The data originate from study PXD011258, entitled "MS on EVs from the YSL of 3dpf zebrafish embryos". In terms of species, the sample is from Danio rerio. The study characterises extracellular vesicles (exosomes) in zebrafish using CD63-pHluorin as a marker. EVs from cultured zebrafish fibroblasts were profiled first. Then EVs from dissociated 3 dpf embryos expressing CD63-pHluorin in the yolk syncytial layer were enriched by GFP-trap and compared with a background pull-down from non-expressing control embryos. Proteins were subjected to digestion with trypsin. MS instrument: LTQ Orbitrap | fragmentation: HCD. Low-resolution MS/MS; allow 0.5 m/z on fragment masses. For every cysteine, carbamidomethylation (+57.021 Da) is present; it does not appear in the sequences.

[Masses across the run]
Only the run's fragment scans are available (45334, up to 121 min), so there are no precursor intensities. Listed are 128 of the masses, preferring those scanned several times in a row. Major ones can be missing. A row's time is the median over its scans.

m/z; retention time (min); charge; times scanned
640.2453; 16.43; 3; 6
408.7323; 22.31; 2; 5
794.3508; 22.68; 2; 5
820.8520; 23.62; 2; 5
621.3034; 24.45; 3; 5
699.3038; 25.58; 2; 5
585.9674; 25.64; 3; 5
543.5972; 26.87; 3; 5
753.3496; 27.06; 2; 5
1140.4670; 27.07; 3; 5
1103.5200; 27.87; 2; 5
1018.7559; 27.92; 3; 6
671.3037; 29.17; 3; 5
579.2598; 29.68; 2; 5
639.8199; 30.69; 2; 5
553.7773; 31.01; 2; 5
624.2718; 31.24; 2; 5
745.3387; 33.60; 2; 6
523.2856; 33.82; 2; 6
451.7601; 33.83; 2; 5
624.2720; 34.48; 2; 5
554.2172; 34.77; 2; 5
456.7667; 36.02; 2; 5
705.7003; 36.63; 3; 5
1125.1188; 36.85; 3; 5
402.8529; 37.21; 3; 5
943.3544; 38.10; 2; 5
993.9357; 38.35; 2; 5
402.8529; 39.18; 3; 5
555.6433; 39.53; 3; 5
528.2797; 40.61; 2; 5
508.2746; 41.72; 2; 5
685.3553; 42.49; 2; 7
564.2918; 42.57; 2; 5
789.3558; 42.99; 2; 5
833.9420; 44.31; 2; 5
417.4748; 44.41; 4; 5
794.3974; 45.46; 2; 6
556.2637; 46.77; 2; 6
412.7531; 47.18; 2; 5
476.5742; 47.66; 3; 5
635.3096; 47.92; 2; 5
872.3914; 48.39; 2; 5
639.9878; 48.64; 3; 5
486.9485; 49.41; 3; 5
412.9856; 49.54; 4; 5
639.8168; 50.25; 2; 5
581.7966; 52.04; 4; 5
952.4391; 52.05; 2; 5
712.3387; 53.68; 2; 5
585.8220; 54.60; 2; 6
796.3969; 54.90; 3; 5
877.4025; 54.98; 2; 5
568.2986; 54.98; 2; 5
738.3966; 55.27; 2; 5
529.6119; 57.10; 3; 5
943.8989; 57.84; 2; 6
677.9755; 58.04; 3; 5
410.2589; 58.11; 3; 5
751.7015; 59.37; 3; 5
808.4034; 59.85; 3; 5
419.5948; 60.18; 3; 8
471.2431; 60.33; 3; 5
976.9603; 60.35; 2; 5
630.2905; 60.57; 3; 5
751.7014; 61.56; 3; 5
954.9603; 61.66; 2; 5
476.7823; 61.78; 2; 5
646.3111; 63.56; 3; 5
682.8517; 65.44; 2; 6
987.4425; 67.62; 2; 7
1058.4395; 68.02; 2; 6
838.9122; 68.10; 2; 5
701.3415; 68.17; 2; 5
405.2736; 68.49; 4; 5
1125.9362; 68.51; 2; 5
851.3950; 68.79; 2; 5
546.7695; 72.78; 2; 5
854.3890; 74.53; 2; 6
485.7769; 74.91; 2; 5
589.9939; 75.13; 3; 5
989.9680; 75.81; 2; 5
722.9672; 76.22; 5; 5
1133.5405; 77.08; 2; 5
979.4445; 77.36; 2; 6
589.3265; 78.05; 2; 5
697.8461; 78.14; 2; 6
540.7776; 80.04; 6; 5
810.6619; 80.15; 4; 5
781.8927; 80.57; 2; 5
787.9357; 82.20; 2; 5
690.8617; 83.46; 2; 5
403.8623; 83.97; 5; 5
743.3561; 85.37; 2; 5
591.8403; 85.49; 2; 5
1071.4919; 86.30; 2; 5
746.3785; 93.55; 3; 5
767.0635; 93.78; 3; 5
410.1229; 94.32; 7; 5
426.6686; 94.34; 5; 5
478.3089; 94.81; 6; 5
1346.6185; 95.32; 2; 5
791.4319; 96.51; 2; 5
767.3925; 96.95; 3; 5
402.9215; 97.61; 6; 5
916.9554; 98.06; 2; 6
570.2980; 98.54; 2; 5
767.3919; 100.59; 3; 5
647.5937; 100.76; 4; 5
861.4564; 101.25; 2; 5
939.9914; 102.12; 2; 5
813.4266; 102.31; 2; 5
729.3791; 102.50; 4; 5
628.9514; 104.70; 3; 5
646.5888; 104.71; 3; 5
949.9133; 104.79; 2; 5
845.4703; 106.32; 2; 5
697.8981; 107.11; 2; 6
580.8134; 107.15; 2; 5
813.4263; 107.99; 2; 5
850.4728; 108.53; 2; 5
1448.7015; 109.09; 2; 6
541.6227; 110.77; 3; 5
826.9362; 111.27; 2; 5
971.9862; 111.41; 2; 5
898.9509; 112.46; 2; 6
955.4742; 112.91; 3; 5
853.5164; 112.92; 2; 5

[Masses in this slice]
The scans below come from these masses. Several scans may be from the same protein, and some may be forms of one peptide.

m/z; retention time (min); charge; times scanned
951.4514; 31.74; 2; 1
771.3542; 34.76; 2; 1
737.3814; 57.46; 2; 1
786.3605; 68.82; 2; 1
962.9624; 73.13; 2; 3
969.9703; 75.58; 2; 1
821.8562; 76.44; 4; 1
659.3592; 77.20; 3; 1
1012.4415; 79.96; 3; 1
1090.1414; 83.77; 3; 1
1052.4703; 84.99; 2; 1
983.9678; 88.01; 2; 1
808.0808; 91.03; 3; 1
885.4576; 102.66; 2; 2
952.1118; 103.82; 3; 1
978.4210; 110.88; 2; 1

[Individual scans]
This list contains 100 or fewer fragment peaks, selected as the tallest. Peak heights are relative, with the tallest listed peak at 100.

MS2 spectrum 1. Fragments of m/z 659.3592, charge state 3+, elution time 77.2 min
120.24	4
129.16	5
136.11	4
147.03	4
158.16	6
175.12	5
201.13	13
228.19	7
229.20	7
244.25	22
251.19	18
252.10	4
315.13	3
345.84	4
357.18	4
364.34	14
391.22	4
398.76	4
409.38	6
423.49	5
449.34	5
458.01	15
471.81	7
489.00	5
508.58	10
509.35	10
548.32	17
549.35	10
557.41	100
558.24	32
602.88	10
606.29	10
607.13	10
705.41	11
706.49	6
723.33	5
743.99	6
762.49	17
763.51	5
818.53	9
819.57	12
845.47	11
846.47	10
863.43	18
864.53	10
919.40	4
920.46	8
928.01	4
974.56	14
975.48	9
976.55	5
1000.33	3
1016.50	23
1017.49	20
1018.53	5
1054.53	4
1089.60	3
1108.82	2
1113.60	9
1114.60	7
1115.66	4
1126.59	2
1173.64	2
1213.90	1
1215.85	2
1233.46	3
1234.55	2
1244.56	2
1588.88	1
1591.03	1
Ion assignments:
147.03: y1 +K
244.25: y2 +P
391.22: y3 +F
818.53: y7
919.40: y8 +T
1016.50: y9 +P
508.58: y9++
1113.60: y10 +P
557.41: y10++
251.19: b2 +LH
364.34: b3 +I
606.29: b5 +IE
705.41: b6 +V
762.49: b7 +G
129.16: y1-H2O
548.32: y10-H2O++
845.47: b8-H2O
471.81: b9-H2O++
449.34: a4
863.43: b8 or y16++
120.24: imm F
706.49: b6 isotope
763.51: b7 isotope
1114.60: y10 isotope
Top candidate: LHIIEVGTPPTGNQQFPK (0.99)
Protein: Clathrin heavy chain (cltca, A0A286YAZ4)

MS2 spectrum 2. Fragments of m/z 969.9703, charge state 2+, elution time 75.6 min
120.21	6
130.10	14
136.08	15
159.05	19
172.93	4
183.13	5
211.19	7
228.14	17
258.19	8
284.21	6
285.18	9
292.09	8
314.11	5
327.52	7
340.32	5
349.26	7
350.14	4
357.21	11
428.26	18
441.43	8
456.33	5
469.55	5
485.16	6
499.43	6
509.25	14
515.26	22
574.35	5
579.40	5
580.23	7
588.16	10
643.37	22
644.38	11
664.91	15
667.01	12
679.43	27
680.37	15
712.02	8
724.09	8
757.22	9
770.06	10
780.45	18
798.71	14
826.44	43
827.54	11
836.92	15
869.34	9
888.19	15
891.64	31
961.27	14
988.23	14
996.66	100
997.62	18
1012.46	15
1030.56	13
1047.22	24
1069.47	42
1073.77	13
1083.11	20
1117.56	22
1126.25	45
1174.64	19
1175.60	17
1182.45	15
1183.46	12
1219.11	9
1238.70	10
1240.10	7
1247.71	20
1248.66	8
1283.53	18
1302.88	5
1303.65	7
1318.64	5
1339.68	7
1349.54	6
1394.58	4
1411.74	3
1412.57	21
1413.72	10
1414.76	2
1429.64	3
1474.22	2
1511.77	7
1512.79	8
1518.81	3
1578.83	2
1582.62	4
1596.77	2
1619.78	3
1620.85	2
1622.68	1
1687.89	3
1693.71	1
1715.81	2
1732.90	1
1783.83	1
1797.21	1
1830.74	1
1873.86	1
Ion assignments:
349.26: y3 +SDK
1012.46: y9
1069.47: y10 +G
1182.45: y11 +L
1283.53: y12 +T
1412.57: y13 +E
1511.77: y14 +V
1582.62: y15 +A
228.14: b2 +NL
357.21: b3 +E
428.26: b4 +A
757.22: b7 +VET
130.10: y1-NH3
1394.58: y13-H2O
1693.71: y16-H2O
211.19: b2-NH3
340.32: b3-NH3
996.66: b10-H2O
499.43: a5
509.25: y4 or b5-H2O
961.27: parent-H2O++
997.62: b10-H2O isotope
1183.46: y11 isotope
1512.79: y14 isotope
Top candidate: NLEAVETLGSTTTICSDK (0.99)
Protein: a variant or close relative of Sodium/potassium-transporting ATPase subunit alpha (atp1a1a.1, Q9DGL6)

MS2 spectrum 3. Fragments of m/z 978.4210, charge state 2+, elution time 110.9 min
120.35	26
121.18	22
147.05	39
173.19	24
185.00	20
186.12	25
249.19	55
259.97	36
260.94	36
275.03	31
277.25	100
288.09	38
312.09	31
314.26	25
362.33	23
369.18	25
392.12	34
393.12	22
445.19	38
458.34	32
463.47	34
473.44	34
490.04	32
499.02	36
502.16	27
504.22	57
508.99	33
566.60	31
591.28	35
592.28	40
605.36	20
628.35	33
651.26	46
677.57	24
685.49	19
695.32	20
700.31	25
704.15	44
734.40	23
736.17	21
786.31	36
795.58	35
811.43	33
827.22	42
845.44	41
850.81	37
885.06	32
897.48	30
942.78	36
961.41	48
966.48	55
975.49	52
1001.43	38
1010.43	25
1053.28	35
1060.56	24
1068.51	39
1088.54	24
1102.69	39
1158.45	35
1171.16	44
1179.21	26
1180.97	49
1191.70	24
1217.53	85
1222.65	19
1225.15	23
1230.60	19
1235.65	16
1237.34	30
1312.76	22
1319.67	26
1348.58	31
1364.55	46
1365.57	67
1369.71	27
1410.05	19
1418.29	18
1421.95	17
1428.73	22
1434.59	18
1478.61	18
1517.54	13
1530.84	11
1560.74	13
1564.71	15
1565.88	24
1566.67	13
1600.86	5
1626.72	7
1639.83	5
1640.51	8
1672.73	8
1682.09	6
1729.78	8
Ion assignments:
147.05: y1 +K
504.22: y4 +EDI
651.26: y5 +F
1088.54: y8 +NCY
1217.53: y9 +E
1364.55: y10 +F
1564.71: y12 +SL
392.12: b3 +FED
592.28: b5 +SL
1434.59: b11-H2O
249.19: a2
Top candidate: FEDSLFENCYFEDIK (0.99)
Protein: Synaptic vesicle glycoprotein 2Ba (sv2ba, A2RV23)

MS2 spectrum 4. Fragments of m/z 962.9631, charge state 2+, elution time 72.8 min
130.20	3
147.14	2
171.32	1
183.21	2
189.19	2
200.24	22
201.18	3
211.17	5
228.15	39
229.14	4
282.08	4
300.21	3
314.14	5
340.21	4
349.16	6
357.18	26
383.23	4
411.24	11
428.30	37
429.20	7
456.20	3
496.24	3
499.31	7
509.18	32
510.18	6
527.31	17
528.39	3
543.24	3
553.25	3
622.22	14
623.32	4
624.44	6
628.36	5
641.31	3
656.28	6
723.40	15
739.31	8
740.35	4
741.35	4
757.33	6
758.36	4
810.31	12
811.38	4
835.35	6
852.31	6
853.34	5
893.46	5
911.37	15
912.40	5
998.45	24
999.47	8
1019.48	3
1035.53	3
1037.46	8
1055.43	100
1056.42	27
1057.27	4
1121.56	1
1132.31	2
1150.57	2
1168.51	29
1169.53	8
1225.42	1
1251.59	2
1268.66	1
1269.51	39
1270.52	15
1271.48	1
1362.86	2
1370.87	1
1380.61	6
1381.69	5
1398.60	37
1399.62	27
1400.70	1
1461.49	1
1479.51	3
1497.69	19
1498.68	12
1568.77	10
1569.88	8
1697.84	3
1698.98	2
Ion assignments:
147.14: y1 +K
349.16: y3 +SD
509.18: y4 +C
622.22: y5 +I
723.40: y6 +T
810.31: y7 +S
911.37: y8 +T
998.45: y9 +S
1055.43: y10 +G
1168.51: y11 +L
1269.51: y12 +T
1398.60: y13 +E
1497.69: y14 +V
1568.77: y15 +A
1697.84: y16 +E
228.15: b2 +NL
357.18: b3 +E
428.30: b4 +A
527.31: b5 +V
656.28: b6 +E
757.33: b7 +T
893.46: y8-H2O
1037.46: y10-H2O
1150.57: y11-H2O
1251.59: y12-H2O
1380.61: y13-H2O
211.17: b2-NH3
340.21: b3-NH3
411.24: b4-NH3
739.31: b7-H2O
852.31: b8-H2O
200.24: a2
499.31: a5
628.36: a6
429.20: b4 isotope
623.32: y5 isotope
811.38: y7 isotope
912.40: y8 isotope
999.47: y9 isotope
1056.42: y10 isotope
1169.53: y11 isotope
1270.52: y12 isotope
1399.62: y13 isotope
1498.68: y14 isotope
1569.88: y15 isotope
1698.98: y16 isotope
Top candidate: NLEAVETLGSTSTICSDK (0.99)
Protein: Sodium/potassium-transporting ATPase subunit alpha (atp1a1a.1, Q9DGL6)

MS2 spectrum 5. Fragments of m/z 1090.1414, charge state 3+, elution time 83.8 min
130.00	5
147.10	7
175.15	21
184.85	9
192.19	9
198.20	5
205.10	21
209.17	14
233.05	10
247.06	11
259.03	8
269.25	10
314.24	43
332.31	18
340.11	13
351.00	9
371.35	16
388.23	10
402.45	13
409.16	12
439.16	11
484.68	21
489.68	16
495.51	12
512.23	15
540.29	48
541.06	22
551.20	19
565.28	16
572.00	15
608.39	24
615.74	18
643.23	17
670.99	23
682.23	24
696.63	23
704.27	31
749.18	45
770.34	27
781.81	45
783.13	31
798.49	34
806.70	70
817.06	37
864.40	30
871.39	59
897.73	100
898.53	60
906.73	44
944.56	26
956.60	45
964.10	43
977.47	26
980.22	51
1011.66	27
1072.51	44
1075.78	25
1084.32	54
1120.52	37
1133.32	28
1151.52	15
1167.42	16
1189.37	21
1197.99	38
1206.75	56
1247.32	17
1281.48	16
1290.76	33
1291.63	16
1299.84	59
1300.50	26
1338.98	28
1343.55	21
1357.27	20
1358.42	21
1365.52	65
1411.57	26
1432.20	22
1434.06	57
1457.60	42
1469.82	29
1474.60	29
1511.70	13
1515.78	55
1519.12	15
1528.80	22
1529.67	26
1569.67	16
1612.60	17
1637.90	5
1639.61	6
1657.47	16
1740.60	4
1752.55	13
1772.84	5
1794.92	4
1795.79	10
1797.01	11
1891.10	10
Ion assignments:
175.15: y1 +R
682.23: y6
1011.66: y9 +NQS
1457.60: y13
1528.80: y14 +A
1075.78: y19++
1133.32: y20++ +D
1206.75: y21++ +F
1299.84: y22++ +W
1365.52: y23++ +M
1434.06: y24++ +H
980.22: y25+++ +A
1519.12: y26++ +V
1569.67: y27++ +T
233.05: b2 +MT
332.31: b3 +V
540.29: b5 +AH
1474.60: b12
806.70: b13++ +H
1740.60: b14 +E
906.73: b15++ +A
964.10: b16++ +D
1639.61: y15-H2O
314.24: b3-H2O
1343.55: b11-H2O
1120.52: b19-H2O++
205.10: a2
512.23: a5
643.23: b16+++ or a6
1084.32: parent-H2O+++
1529.67: y14 isotope
Top candidate: MTVAHMWFDNQIHEADTTENQSGTSFDR (0.99)
Protein: Sodium/potassium-transporting ATPase subunit alpha (atp1a1a.1, Q9DGL6)

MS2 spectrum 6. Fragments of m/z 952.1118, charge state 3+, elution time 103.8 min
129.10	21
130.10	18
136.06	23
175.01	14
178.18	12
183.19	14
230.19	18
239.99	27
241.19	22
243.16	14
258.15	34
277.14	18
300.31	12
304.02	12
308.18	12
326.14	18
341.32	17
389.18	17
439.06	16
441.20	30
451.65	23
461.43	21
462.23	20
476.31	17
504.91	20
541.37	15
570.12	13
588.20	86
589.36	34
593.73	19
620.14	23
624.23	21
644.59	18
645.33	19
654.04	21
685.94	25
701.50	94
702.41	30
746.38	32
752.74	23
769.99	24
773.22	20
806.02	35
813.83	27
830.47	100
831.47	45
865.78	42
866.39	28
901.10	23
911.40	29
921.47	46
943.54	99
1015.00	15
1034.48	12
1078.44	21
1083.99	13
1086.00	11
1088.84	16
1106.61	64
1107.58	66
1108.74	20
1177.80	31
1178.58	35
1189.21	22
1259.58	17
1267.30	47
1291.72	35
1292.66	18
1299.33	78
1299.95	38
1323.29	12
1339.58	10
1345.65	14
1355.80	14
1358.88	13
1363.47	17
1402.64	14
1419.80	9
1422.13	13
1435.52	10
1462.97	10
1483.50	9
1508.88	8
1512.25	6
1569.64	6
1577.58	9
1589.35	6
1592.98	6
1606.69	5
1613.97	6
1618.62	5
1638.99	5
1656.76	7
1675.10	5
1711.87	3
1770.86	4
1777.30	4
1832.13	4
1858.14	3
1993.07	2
Ion assignments:
175.01: y1 +R
588.20: y6
701.50: y7 +L
830.47: y8 +E
943.54: y9 +L
1106.61: y10 +Y
1177.80: y11 +A
1291.72: y12 +N
1419.80: y13 +Q
1015.00: y18++
1299.33: y23++
1363.47: y24++ +Q
258.15: b2 +EQ
1435.52: b12
1267.30: b23-H2O++
230.19: a2
136.06: imm Y
589.36: y6 isotope
702.41: y7 isotope
831.47: y8 isotope
1292.66: y12 isotope
Top candidate: EQPLDDEM(+15.99)KDAFQNAYLELGGLGER (0.99)
Protein: Sodium/potassium-transporting ATPase subunit alpha (atp1a1a.1, Q9DGL6)

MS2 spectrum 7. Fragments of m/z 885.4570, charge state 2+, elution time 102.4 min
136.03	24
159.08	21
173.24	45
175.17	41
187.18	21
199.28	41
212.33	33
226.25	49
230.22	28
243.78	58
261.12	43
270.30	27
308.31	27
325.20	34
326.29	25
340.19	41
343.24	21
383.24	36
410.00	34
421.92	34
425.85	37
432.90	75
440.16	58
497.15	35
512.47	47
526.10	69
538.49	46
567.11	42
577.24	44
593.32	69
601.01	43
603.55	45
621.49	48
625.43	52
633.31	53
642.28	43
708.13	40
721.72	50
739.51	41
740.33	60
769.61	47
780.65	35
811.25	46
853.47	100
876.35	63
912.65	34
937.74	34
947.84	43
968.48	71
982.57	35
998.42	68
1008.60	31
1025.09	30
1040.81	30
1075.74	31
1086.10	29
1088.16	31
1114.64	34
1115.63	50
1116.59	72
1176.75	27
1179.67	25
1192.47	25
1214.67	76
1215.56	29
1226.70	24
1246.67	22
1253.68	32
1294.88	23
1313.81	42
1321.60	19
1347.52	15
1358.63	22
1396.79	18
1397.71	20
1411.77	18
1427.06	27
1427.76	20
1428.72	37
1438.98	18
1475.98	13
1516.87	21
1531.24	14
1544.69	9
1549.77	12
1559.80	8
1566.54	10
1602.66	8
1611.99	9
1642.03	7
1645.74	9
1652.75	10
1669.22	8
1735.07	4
Ion assignments:
577.24: y6
740.33: y7 +Y
853.47: y8 +L
968.48: y9 +D
1115.63: y10 +F
1214.67: y11 +V
1313.81: y12 +V
1427.76: y13 +N
1642.03: y15 +TL
230.22: b2 +QT
343.24: b3 +L
187.18: y2-NH3
325.20: b3-H2O
1549.77: b14-NH3
876.35: parent-H2O++
136.03: imm Y
1215.56: y11 isotope
Top candidate: QTLNVVFDLYTSGQGK (0.99)
Protein: Phosphatidylinositol glycan anchor biosynthesis, class T (pigt, A0A2R8Q264)

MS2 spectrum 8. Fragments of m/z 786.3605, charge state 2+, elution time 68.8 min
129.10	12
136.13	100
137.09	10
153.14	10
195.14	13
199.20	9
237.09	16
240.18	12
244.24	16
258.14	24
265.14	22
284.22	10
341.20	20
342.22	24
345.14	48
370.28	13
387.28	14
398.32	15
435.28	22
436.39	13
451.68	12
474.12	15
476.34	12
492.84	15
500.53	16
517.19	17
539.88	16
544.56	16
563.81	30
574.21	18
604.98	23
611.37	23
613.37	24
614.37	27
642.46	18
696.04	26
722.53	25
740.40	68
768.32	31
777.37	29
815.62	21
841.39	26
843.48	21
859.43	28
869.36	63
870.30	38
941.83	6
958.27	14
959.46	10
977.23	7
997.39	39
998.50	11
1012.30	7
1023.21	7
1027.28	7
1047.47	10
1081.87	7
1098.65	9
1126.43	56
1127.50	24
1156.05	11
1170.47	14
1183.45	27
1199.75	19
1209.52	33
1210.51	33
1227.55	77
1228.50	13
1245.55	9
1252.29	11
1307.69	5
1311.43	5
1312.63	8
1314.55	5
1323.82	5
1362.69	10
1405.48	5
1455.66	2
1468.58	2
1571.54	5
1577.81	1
Ion assignments:
345.14: y2 +YY
244.24: b2 +RS
341.20: b3 +P
398.32: b4 +G
740.40: b7 +GWV
869.36: b8 +E
435.28: b8++
997.39: b9 +Q
1126.43: b10 +E
563.81: b10++
1227.55: b11 +T
614.37: b11++
1311.43: y11-NH3
1209.52: b11-H2O
1210.51: b11-NH3
129.10: a1
370.28: a4
841.39: a8
777.37: parent-H2O++
136.13: imm Y
870.30: b8 isotope
998.50: b9 isotope
1127.50: b10 isotope
1228.50: b11 isotope
Top candidate: RSPGGWVEQETYY (0.99)
Protein: a variant or close relative of Sodium/potassium-transporting ATPase subunit alpha (atp1a1a.1, Q9DGL6)

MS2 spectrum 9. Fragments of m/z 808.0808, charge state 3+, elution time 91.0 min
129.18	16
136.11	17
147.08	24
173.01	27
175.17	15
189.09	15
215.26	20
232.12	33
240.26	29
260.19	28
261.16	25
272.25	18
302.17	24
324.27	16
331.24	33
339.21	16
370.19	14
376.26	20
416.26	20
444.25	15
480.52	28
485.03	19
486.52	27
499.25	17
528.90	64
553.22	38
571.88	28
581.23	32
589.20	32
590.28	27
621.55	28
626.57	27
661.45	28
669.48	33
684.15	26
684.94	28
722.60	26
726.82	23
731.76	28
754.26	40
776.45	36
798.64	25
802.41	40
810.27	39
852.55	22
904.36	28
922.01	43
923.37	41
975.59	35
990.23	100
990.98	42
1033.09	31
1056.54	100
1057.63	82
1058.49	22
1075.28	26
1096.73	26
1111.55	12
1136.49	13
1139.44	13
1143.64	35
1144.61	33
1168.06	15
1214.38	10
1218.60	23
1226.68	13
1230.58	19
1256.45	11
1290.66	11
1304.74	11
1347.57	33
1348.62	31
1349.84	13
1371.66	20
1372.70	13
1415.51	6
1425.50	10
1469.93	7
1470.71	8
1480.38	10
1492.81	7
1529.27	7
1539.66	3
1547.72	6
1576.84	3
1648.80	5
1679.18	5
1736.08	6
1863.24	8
Ion assignments:
147.08: y1 +K
260.19: y2 +L
589.20: y5 +DDV
480.52: y8++ +EQL
1056.54: y9 +P
528.90: y9++
1143.64: y10 +S
1256.45: y11 +L
1371.66: y12 +D
990.23: y18++
232.12: b2 +AC
331.24: b3 +V
444.25: b4 +I
581.23: b5 +H
810.27: b8 +GGD
923.37: b9 +L
684.15: b13++
129.18: y1-H2O
802.41: parent-H2O+++
1057.63: y9 isotope
1372.70: y12 isotope
Top candidate: ACVIHGGDLKDLSPEQLDDVLK (0.99)
Protein: Sodium/potassium-transporting ATPase subunit alpha (atp1a1a.1, Q9DGL6)

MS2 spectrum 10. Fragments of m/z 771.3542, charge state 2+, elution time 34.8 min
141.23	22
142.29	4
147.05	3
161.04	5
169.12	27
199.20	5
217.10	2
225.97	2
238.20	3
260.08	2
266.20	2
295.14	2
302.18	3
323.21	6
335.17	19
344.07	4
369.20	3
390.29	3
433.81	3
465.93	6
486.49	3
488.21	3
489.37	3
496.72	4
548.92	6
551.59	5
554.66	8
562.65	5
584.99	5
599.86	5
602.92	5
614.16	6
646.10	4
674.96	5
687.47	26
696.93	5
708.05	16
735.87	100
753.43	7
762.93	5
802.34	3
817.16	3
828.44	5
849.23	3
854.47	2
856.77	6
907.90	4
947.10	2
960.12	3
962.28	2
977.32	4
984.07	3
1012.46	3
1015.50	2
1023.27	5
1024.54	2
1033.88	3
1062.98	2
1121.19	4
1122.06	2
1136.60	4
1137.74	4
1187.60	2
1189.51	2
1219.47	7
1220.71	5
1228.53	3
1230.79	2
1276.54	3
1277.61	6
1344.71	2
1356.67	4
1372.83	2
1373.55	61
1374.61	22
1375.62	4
Ion assignments:
335.17: y2 +CR
708.05: y6
1023.27: y9 +DTV
1219.47: y11 +PV
1276.54: y12 +G
1373.55: y13 +P
687.47: y13++
735.87: y14++ +P
169.12: b2 +AP
266.20: b3 +P
323.21: b4 +G
1189.51: b13-H2O
141.23: a2
238.20: a3
295.14: a4
1374.61: y13 isotope
Top candidate: APPGPVDTVNGSDCR (0.99)
Protein: Chondroitin sulfate proteoglycan 5 isoform X1 (cspg5a, A0A8M3B1Y9)

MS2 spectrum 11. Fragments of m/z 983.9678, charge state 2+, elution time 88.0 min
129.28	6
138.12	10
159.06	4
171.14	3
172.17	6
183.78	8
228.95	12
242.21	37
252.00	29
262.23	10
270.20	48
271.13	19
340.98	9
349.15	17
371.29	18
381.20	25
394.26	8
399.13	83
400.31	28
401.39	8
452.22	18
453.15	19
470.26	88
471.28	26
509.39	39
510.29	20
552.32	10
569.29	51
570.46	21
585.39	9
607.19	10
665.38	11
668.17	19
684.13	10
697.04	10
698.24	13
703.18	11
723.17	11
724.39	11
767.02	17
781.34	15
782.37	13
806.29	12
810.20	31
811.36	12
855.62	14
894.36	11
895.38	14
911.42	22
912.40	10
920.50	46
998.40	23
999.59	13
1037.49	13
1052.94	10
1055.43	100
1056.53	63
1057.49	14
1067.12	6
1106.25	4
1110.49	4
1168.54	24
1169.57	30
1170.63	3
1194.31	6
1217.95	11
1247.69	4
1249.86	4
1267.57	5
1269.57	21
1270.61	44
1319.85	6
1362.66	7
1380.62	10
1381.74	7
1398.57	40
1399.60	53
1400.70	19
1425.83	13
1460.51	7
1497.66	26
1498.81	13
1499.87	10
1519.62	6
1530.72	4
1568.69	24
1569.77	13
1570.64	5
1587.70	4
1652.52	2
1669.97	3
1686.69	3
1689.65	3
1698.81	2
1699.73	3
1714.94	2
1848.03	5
Against scan 4, this peptide measures about 42.01 Da heavier. The peaks in common include scan 4's y8, y9, y10, y11, y12, y13, y14 and y15. Moved by the same mass: scan 4's b2 to 270.20, b3 to 399.13, b4 to 470.26, b5 to 569.29, b6 to 698.24.
Ion assignments:
262.23: y2 +DK
349.15: y3 +S
723.17: y6 +TIC
810.20: y7 +S
911.42: y8 +T
998.40: y9 +S
1055.43: y10 +G
1168.54: y11 +L
1269.57: y12 +T
1398.57: y13 +E
1497.66: y14 +V
1568.69: y15 +A
270.20: b2 +(+42.01)-NL
399.13: b3 +E
470.26: b4 +A
569.29: b5 +V
698.24: b6 +E
912.40: b8 +TL
1037.49: y10-H2O
1380.62: y13-H2O
381.20: b3-H2O
452.22: b4-H2O
453.15: b4-NH3
552.32: b5-NH3
781.34: b7-H2O
895.38: b8-NH3
242.21: a2
371.29: a3
894.36: y8-NH3 or b8-H2O
400.31: b3 isotope
471.28: b4 isotope
570.46: b5 isotope
811.36: y7 isotope
999.59: y9 isotope
1381.74: y13-H2O isotope
1498.81: y14 isotope
1569.77: y15 isotope
Top candidate: (+42.01)-NLEAVETLGSTSTICSDK (0.50)
Protein: Sodium/potassium-transporting ATPase subunit alpha (atp1a1a.1, Q9DGL6), if the peptide is right

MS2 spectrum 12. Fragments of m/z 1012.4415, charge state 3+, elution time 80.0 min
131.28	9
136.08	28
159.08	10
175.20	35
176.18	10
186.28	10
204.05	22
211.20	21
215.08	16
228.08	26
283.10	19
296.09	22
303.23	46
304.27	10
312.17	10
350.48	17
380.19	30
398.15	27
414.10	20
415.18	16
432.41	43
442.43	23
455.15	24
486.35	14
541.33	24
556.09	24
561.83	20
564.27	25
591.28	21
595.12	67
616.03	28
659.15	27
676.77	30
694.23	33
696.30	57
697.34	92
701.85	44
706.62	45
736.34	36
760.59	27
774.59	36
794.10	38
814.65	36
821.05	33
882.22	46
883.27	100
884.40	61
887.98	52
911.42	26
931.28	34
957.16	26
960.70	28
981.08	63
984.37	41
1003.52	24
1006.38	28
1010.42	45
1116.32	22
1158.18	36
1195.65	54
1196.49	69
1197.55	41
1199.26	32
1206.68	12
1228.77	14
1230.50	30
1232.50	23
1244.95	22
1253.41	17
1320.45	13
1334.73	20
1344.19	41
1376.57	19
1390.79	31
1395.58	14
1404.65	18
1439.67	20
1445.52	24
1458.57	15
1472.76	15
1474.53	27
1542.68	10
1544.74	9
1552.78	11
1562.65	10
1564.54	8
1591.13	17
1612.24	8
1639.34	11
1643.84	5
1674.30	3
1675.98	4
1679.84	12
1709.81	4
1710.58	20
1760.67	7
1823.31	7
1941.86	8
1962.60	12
Ion assignments:
175.20: y1 +R
303.23: y2 +Q
432.41: y3 +E
595.12: y4 +Y
696.30: y5 +T
882.22: y6 +W
1010.42: y7 +Q
1445.52: y11
1253.41: y20++
228.08: b2 +LN
414.10: b3 +W
1116.32: b9
1542.68: y12-H2O
984.37: b8-H2O
1003.52: b17-H2O++
1195.65: y9 or y19++
136.08: imm Y
159.08: imm W
Top candidate: LNWDDRAMNDLEDSYGQQWTYEQR as its M+2 isotope (0.95)
Protein: a variant or close relative of Sodium/potassium-transporting ATPase subunit alpha (atp1a1a.1, Q9DGL6)

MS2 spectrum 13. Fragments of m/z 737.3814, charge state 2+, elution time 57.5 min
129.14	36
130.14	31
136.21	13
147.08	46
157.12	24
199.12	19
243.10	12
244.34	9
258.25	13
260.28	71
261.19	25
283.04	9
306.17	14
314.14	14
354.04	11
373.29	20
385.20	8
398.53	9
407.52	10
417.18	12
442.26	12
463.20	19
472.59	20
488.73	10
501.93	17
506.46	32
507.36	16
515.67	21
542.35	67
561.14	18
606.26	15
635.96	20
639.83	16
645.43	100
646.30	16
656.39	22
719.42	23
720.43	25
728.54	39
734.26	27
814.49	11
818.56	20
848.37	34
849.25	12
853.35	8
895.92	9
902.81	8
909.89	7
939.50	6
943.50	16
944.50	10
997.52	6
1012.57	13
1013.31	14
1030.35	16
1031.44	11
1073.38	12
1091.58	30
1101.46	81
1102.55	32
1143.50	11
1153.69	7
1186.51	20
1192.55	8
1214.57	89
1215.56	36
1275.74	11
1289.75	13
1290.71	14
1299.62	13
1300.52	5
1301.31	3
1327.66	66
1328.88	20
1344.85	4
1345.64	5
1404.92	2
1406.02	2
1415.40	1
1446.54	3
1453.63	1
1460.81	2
Ion assignments: none
Top candidate: unassigned

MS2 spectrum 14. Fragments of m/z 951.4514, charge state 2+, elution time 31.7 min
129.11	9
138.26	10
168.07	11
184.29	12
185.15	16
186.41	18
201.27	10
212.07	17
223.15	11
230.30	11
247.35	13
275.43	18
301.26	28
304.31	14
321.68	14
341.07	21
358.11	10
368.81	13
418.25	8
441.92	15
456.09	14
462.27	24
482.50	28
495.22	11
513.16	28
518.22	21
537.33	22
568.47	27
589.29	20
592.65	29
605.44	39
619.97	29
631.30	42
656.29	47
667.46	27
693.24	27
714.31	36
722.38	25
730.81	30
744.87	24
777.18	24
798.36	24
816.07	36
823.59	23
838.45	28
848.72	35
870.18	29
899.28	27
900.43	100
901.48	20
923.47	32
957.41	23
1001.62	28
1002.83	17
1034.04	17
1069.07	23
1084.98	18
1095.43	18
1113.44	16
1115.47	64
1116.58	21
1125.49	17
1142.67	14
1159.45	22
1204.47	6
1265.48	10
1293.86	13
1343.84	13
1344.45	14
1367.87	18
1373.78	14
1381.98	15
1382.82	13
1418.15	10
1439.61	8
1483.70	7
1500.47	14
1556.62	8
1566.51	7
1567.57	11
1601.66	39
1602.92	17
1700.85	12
Ion assignments:
518.22: y4
631.30: y5 +I
900.43: y8 +GPD
1115.47: y10 +NT
1601.66: y14
1700.85: y15 +V
301.26: b3 +NSV
1483.70: y13-NH3
513.16: b5-NH3
901.48: y8 isotope
1116.58: y10 isotope
Top candidate: NSVTQQENTGPDINTQR (0.99)
Protein: Selenoprotein T2 (selenot2, Q502K9)

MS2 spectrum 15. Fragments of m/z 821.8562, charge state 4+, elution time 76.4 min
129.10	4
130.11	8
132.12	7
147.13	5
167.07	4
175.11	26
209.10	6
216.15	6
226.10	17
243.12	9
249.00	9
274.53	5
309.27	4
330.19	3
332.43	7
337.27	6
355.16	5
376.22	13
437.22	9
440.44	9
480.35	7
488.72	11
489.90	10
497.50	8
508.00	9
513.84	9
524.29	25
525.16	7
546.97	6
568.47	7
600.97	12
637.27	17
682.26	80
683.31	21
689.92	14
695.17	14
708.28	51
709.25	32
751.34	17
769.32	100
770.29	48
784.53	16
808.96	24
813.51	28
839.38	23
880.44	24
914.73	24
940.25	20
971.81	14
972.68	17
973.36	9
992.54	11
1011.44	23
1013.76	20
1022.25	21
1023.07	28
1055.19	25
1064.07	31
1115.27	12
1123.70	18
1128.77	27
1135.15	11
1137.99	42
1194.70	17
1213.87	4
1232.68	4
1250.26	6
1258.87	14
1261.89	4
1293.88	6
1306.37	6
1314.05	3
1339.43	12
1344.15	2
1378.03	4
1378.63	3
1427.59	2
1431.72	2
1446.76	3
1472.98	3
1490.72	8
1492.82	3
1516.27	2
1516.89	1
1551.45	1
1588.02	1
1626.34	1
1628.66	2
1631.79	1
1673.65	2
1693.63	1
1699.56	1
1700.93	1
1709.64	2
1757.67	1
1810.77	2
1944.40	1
Against scan 5, this peptide measures about 15.99 Da heavier. Shared peaks include scan 5's y1, y6 and y9. Shifted by that mass, divided by the ion's charge: scan 5's b2 to 249.00, b12 to 1490.72, b15++ to 914.73, b16++ to 971.81.
Ion assignments:
175.11: y1 +R
437.22: y3 +FD
524.29: y4 +S
682.26: y6 +GT
769.32: y7 +S
1011.44: y9 +NQ
249.00: b2 +M(+15.99)T
568.47: b9++
1490.72: b12 +NQI
914.73: b15++ +HEA
971.81: b16++ +D
1022.25: b17++ +T
1194.70: b20++ +TEN
1258.87: b21++ +Q
839.38: b21+++
751.34: y7-H2O
880.44: y8-NH3
330.19: b3-H2O
1810.77: b15-NH3
1064.07: b18-H2O++
992.54: a8
525.16: y4 isotope
683.31: y6 isotope
770.29: y7 isotope
Top candidate: M(+15.99)TVAHMWFDNQIHEADTTENQSGTSFDR (0.50) or MTVAHM(+15.99)WFDNQIHEADTTENQSGTSFDR (0.45)
Protein: Sodium/potassium-transporting ATPase subunit alpha (atp1a1a.1, Q9DGL6)

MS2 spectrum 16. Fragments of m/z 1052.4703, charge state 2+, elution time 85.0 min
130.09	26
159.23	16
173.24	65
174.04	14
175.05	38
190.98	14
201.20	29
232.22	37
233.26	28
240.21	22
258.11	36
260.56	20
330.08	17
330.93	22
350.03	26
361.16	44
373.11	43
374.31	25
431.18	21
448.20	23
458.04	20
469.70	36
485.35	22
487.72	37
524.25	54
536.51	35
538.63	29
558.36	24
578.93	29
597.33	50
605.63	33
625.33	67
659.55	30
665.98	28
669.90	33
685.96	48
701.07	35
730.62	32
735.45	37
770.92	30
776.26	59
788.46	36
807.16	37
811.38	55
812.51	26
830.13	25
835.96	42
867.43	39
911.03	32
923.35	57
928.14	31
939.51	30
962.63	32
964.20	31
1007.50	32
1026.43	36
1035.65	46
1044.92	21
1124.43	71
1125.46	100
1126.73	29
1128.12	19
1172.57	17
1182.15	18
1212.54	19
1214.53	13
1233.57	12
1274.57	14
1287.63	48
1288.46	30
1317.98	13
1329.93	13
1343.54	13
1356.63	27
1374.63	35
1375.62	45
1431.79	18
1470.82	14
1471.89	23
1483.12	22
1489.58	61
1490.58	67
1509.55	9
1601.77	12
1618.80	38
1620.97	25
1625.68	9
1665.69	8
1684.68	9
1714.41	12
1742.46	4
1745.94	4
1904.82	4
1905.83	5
Ion assignments:
175.05: y1 +R
232.22: y2 +G
361.16: y3 +E
524.25: y4 +Y
625.33: y5 +T
811.38: y6 +W
939.51: y7 +Q
1124.43: y9 +GQ
1287.63: y10 +Y
1374.63: y11 +S
1489.58: y12 +D
1618.80: y13 +E
201.20: b2 +SI
258.11: b3 +G
373.11: b4 +D
1356.63: y11-H2O
1601.77: y13-NH3
240.21: b3-H2O
597.33: b6-H2O
173.24: a2
159.23: imm W
812.51: y6 isotope
1288.46: y10 isotope
1490.58: y12 isotope
Top candidate: SIGDLEDSYGQQWTYEGR (0.99)
Protein: a variant or close relative of Sodium/potassium-transporting ATPase subunit alpha (atp1a1a.1, Q9DGL6)

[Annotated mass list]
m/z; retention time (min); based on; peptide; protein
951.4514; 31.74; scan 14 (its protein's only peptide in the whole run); NSVTQQENTGPDINTQR; selenot2 (rests on one peptide)
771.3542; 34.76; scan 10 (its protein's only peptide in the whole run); APPGPVDTVNGSDCR; cspg5a (rests on one peptide)
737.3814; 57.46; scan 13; unknown; -
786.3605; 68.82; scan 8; RSPGGWVEQETYY; a variant or close relative of atp1a1a.1
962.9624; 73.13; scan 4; NLEAVETLGSTSTICSDK; atp1a1a.1
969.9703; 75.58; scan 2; NLEAVETLGSTTTICSDK; a variant or close relative of atp1a1a.1
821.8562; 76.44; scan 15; M(+15.99)TVAHMWFDNQIHEADTTENQSGTSFDR (site uncertain); atp1a1a.1
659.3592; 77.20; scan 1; LHIIEVGTPPTGNQQFPK; cltca
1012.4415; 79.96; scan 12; LNWDDRAMNDLEDSYGQQWTYEQR as its M+2 isotope; a variant or close relative of atp1a1a.1
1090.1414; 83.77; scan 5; MTVAHMWFDNQIHEADTTENQSGTSFDR; atp1a1a.1
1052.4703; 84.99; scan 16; SIGDLEDSYGQQWTYEGR; a variant or close relative of atp1a1a.1
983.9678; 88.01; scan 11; (+42.01)-NLEAVETLGSTSTICSDK (uncertain); atp1a1a.1, if the peptide is right
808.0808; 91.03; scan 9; ACVIHGGDLKDLSPEQLDDVLK; atp1a1a.1
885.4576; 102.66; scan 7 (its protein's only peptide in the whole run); QTLNVVFDLYTSGQGK; pigt (rests on one peptide)
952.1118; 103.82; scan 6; EQPLDDEM(+15.99)KDAFQNAYLELGGLGER; atp1a1a.1
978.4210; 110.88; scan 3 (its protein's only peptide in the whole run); FEDSLFENCYFEDIK; sv2ba (rests on one peptide)

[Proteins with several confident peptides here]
- Scans 2, 4, 5, 6, 8, 9, 12, 15 and 16: 8 peptides of Sodium/potassium-transporting ATPase subunit alpha (atp1a1a.1, Q9DGL6) or of its close relatives. Scan 11 may belong here too.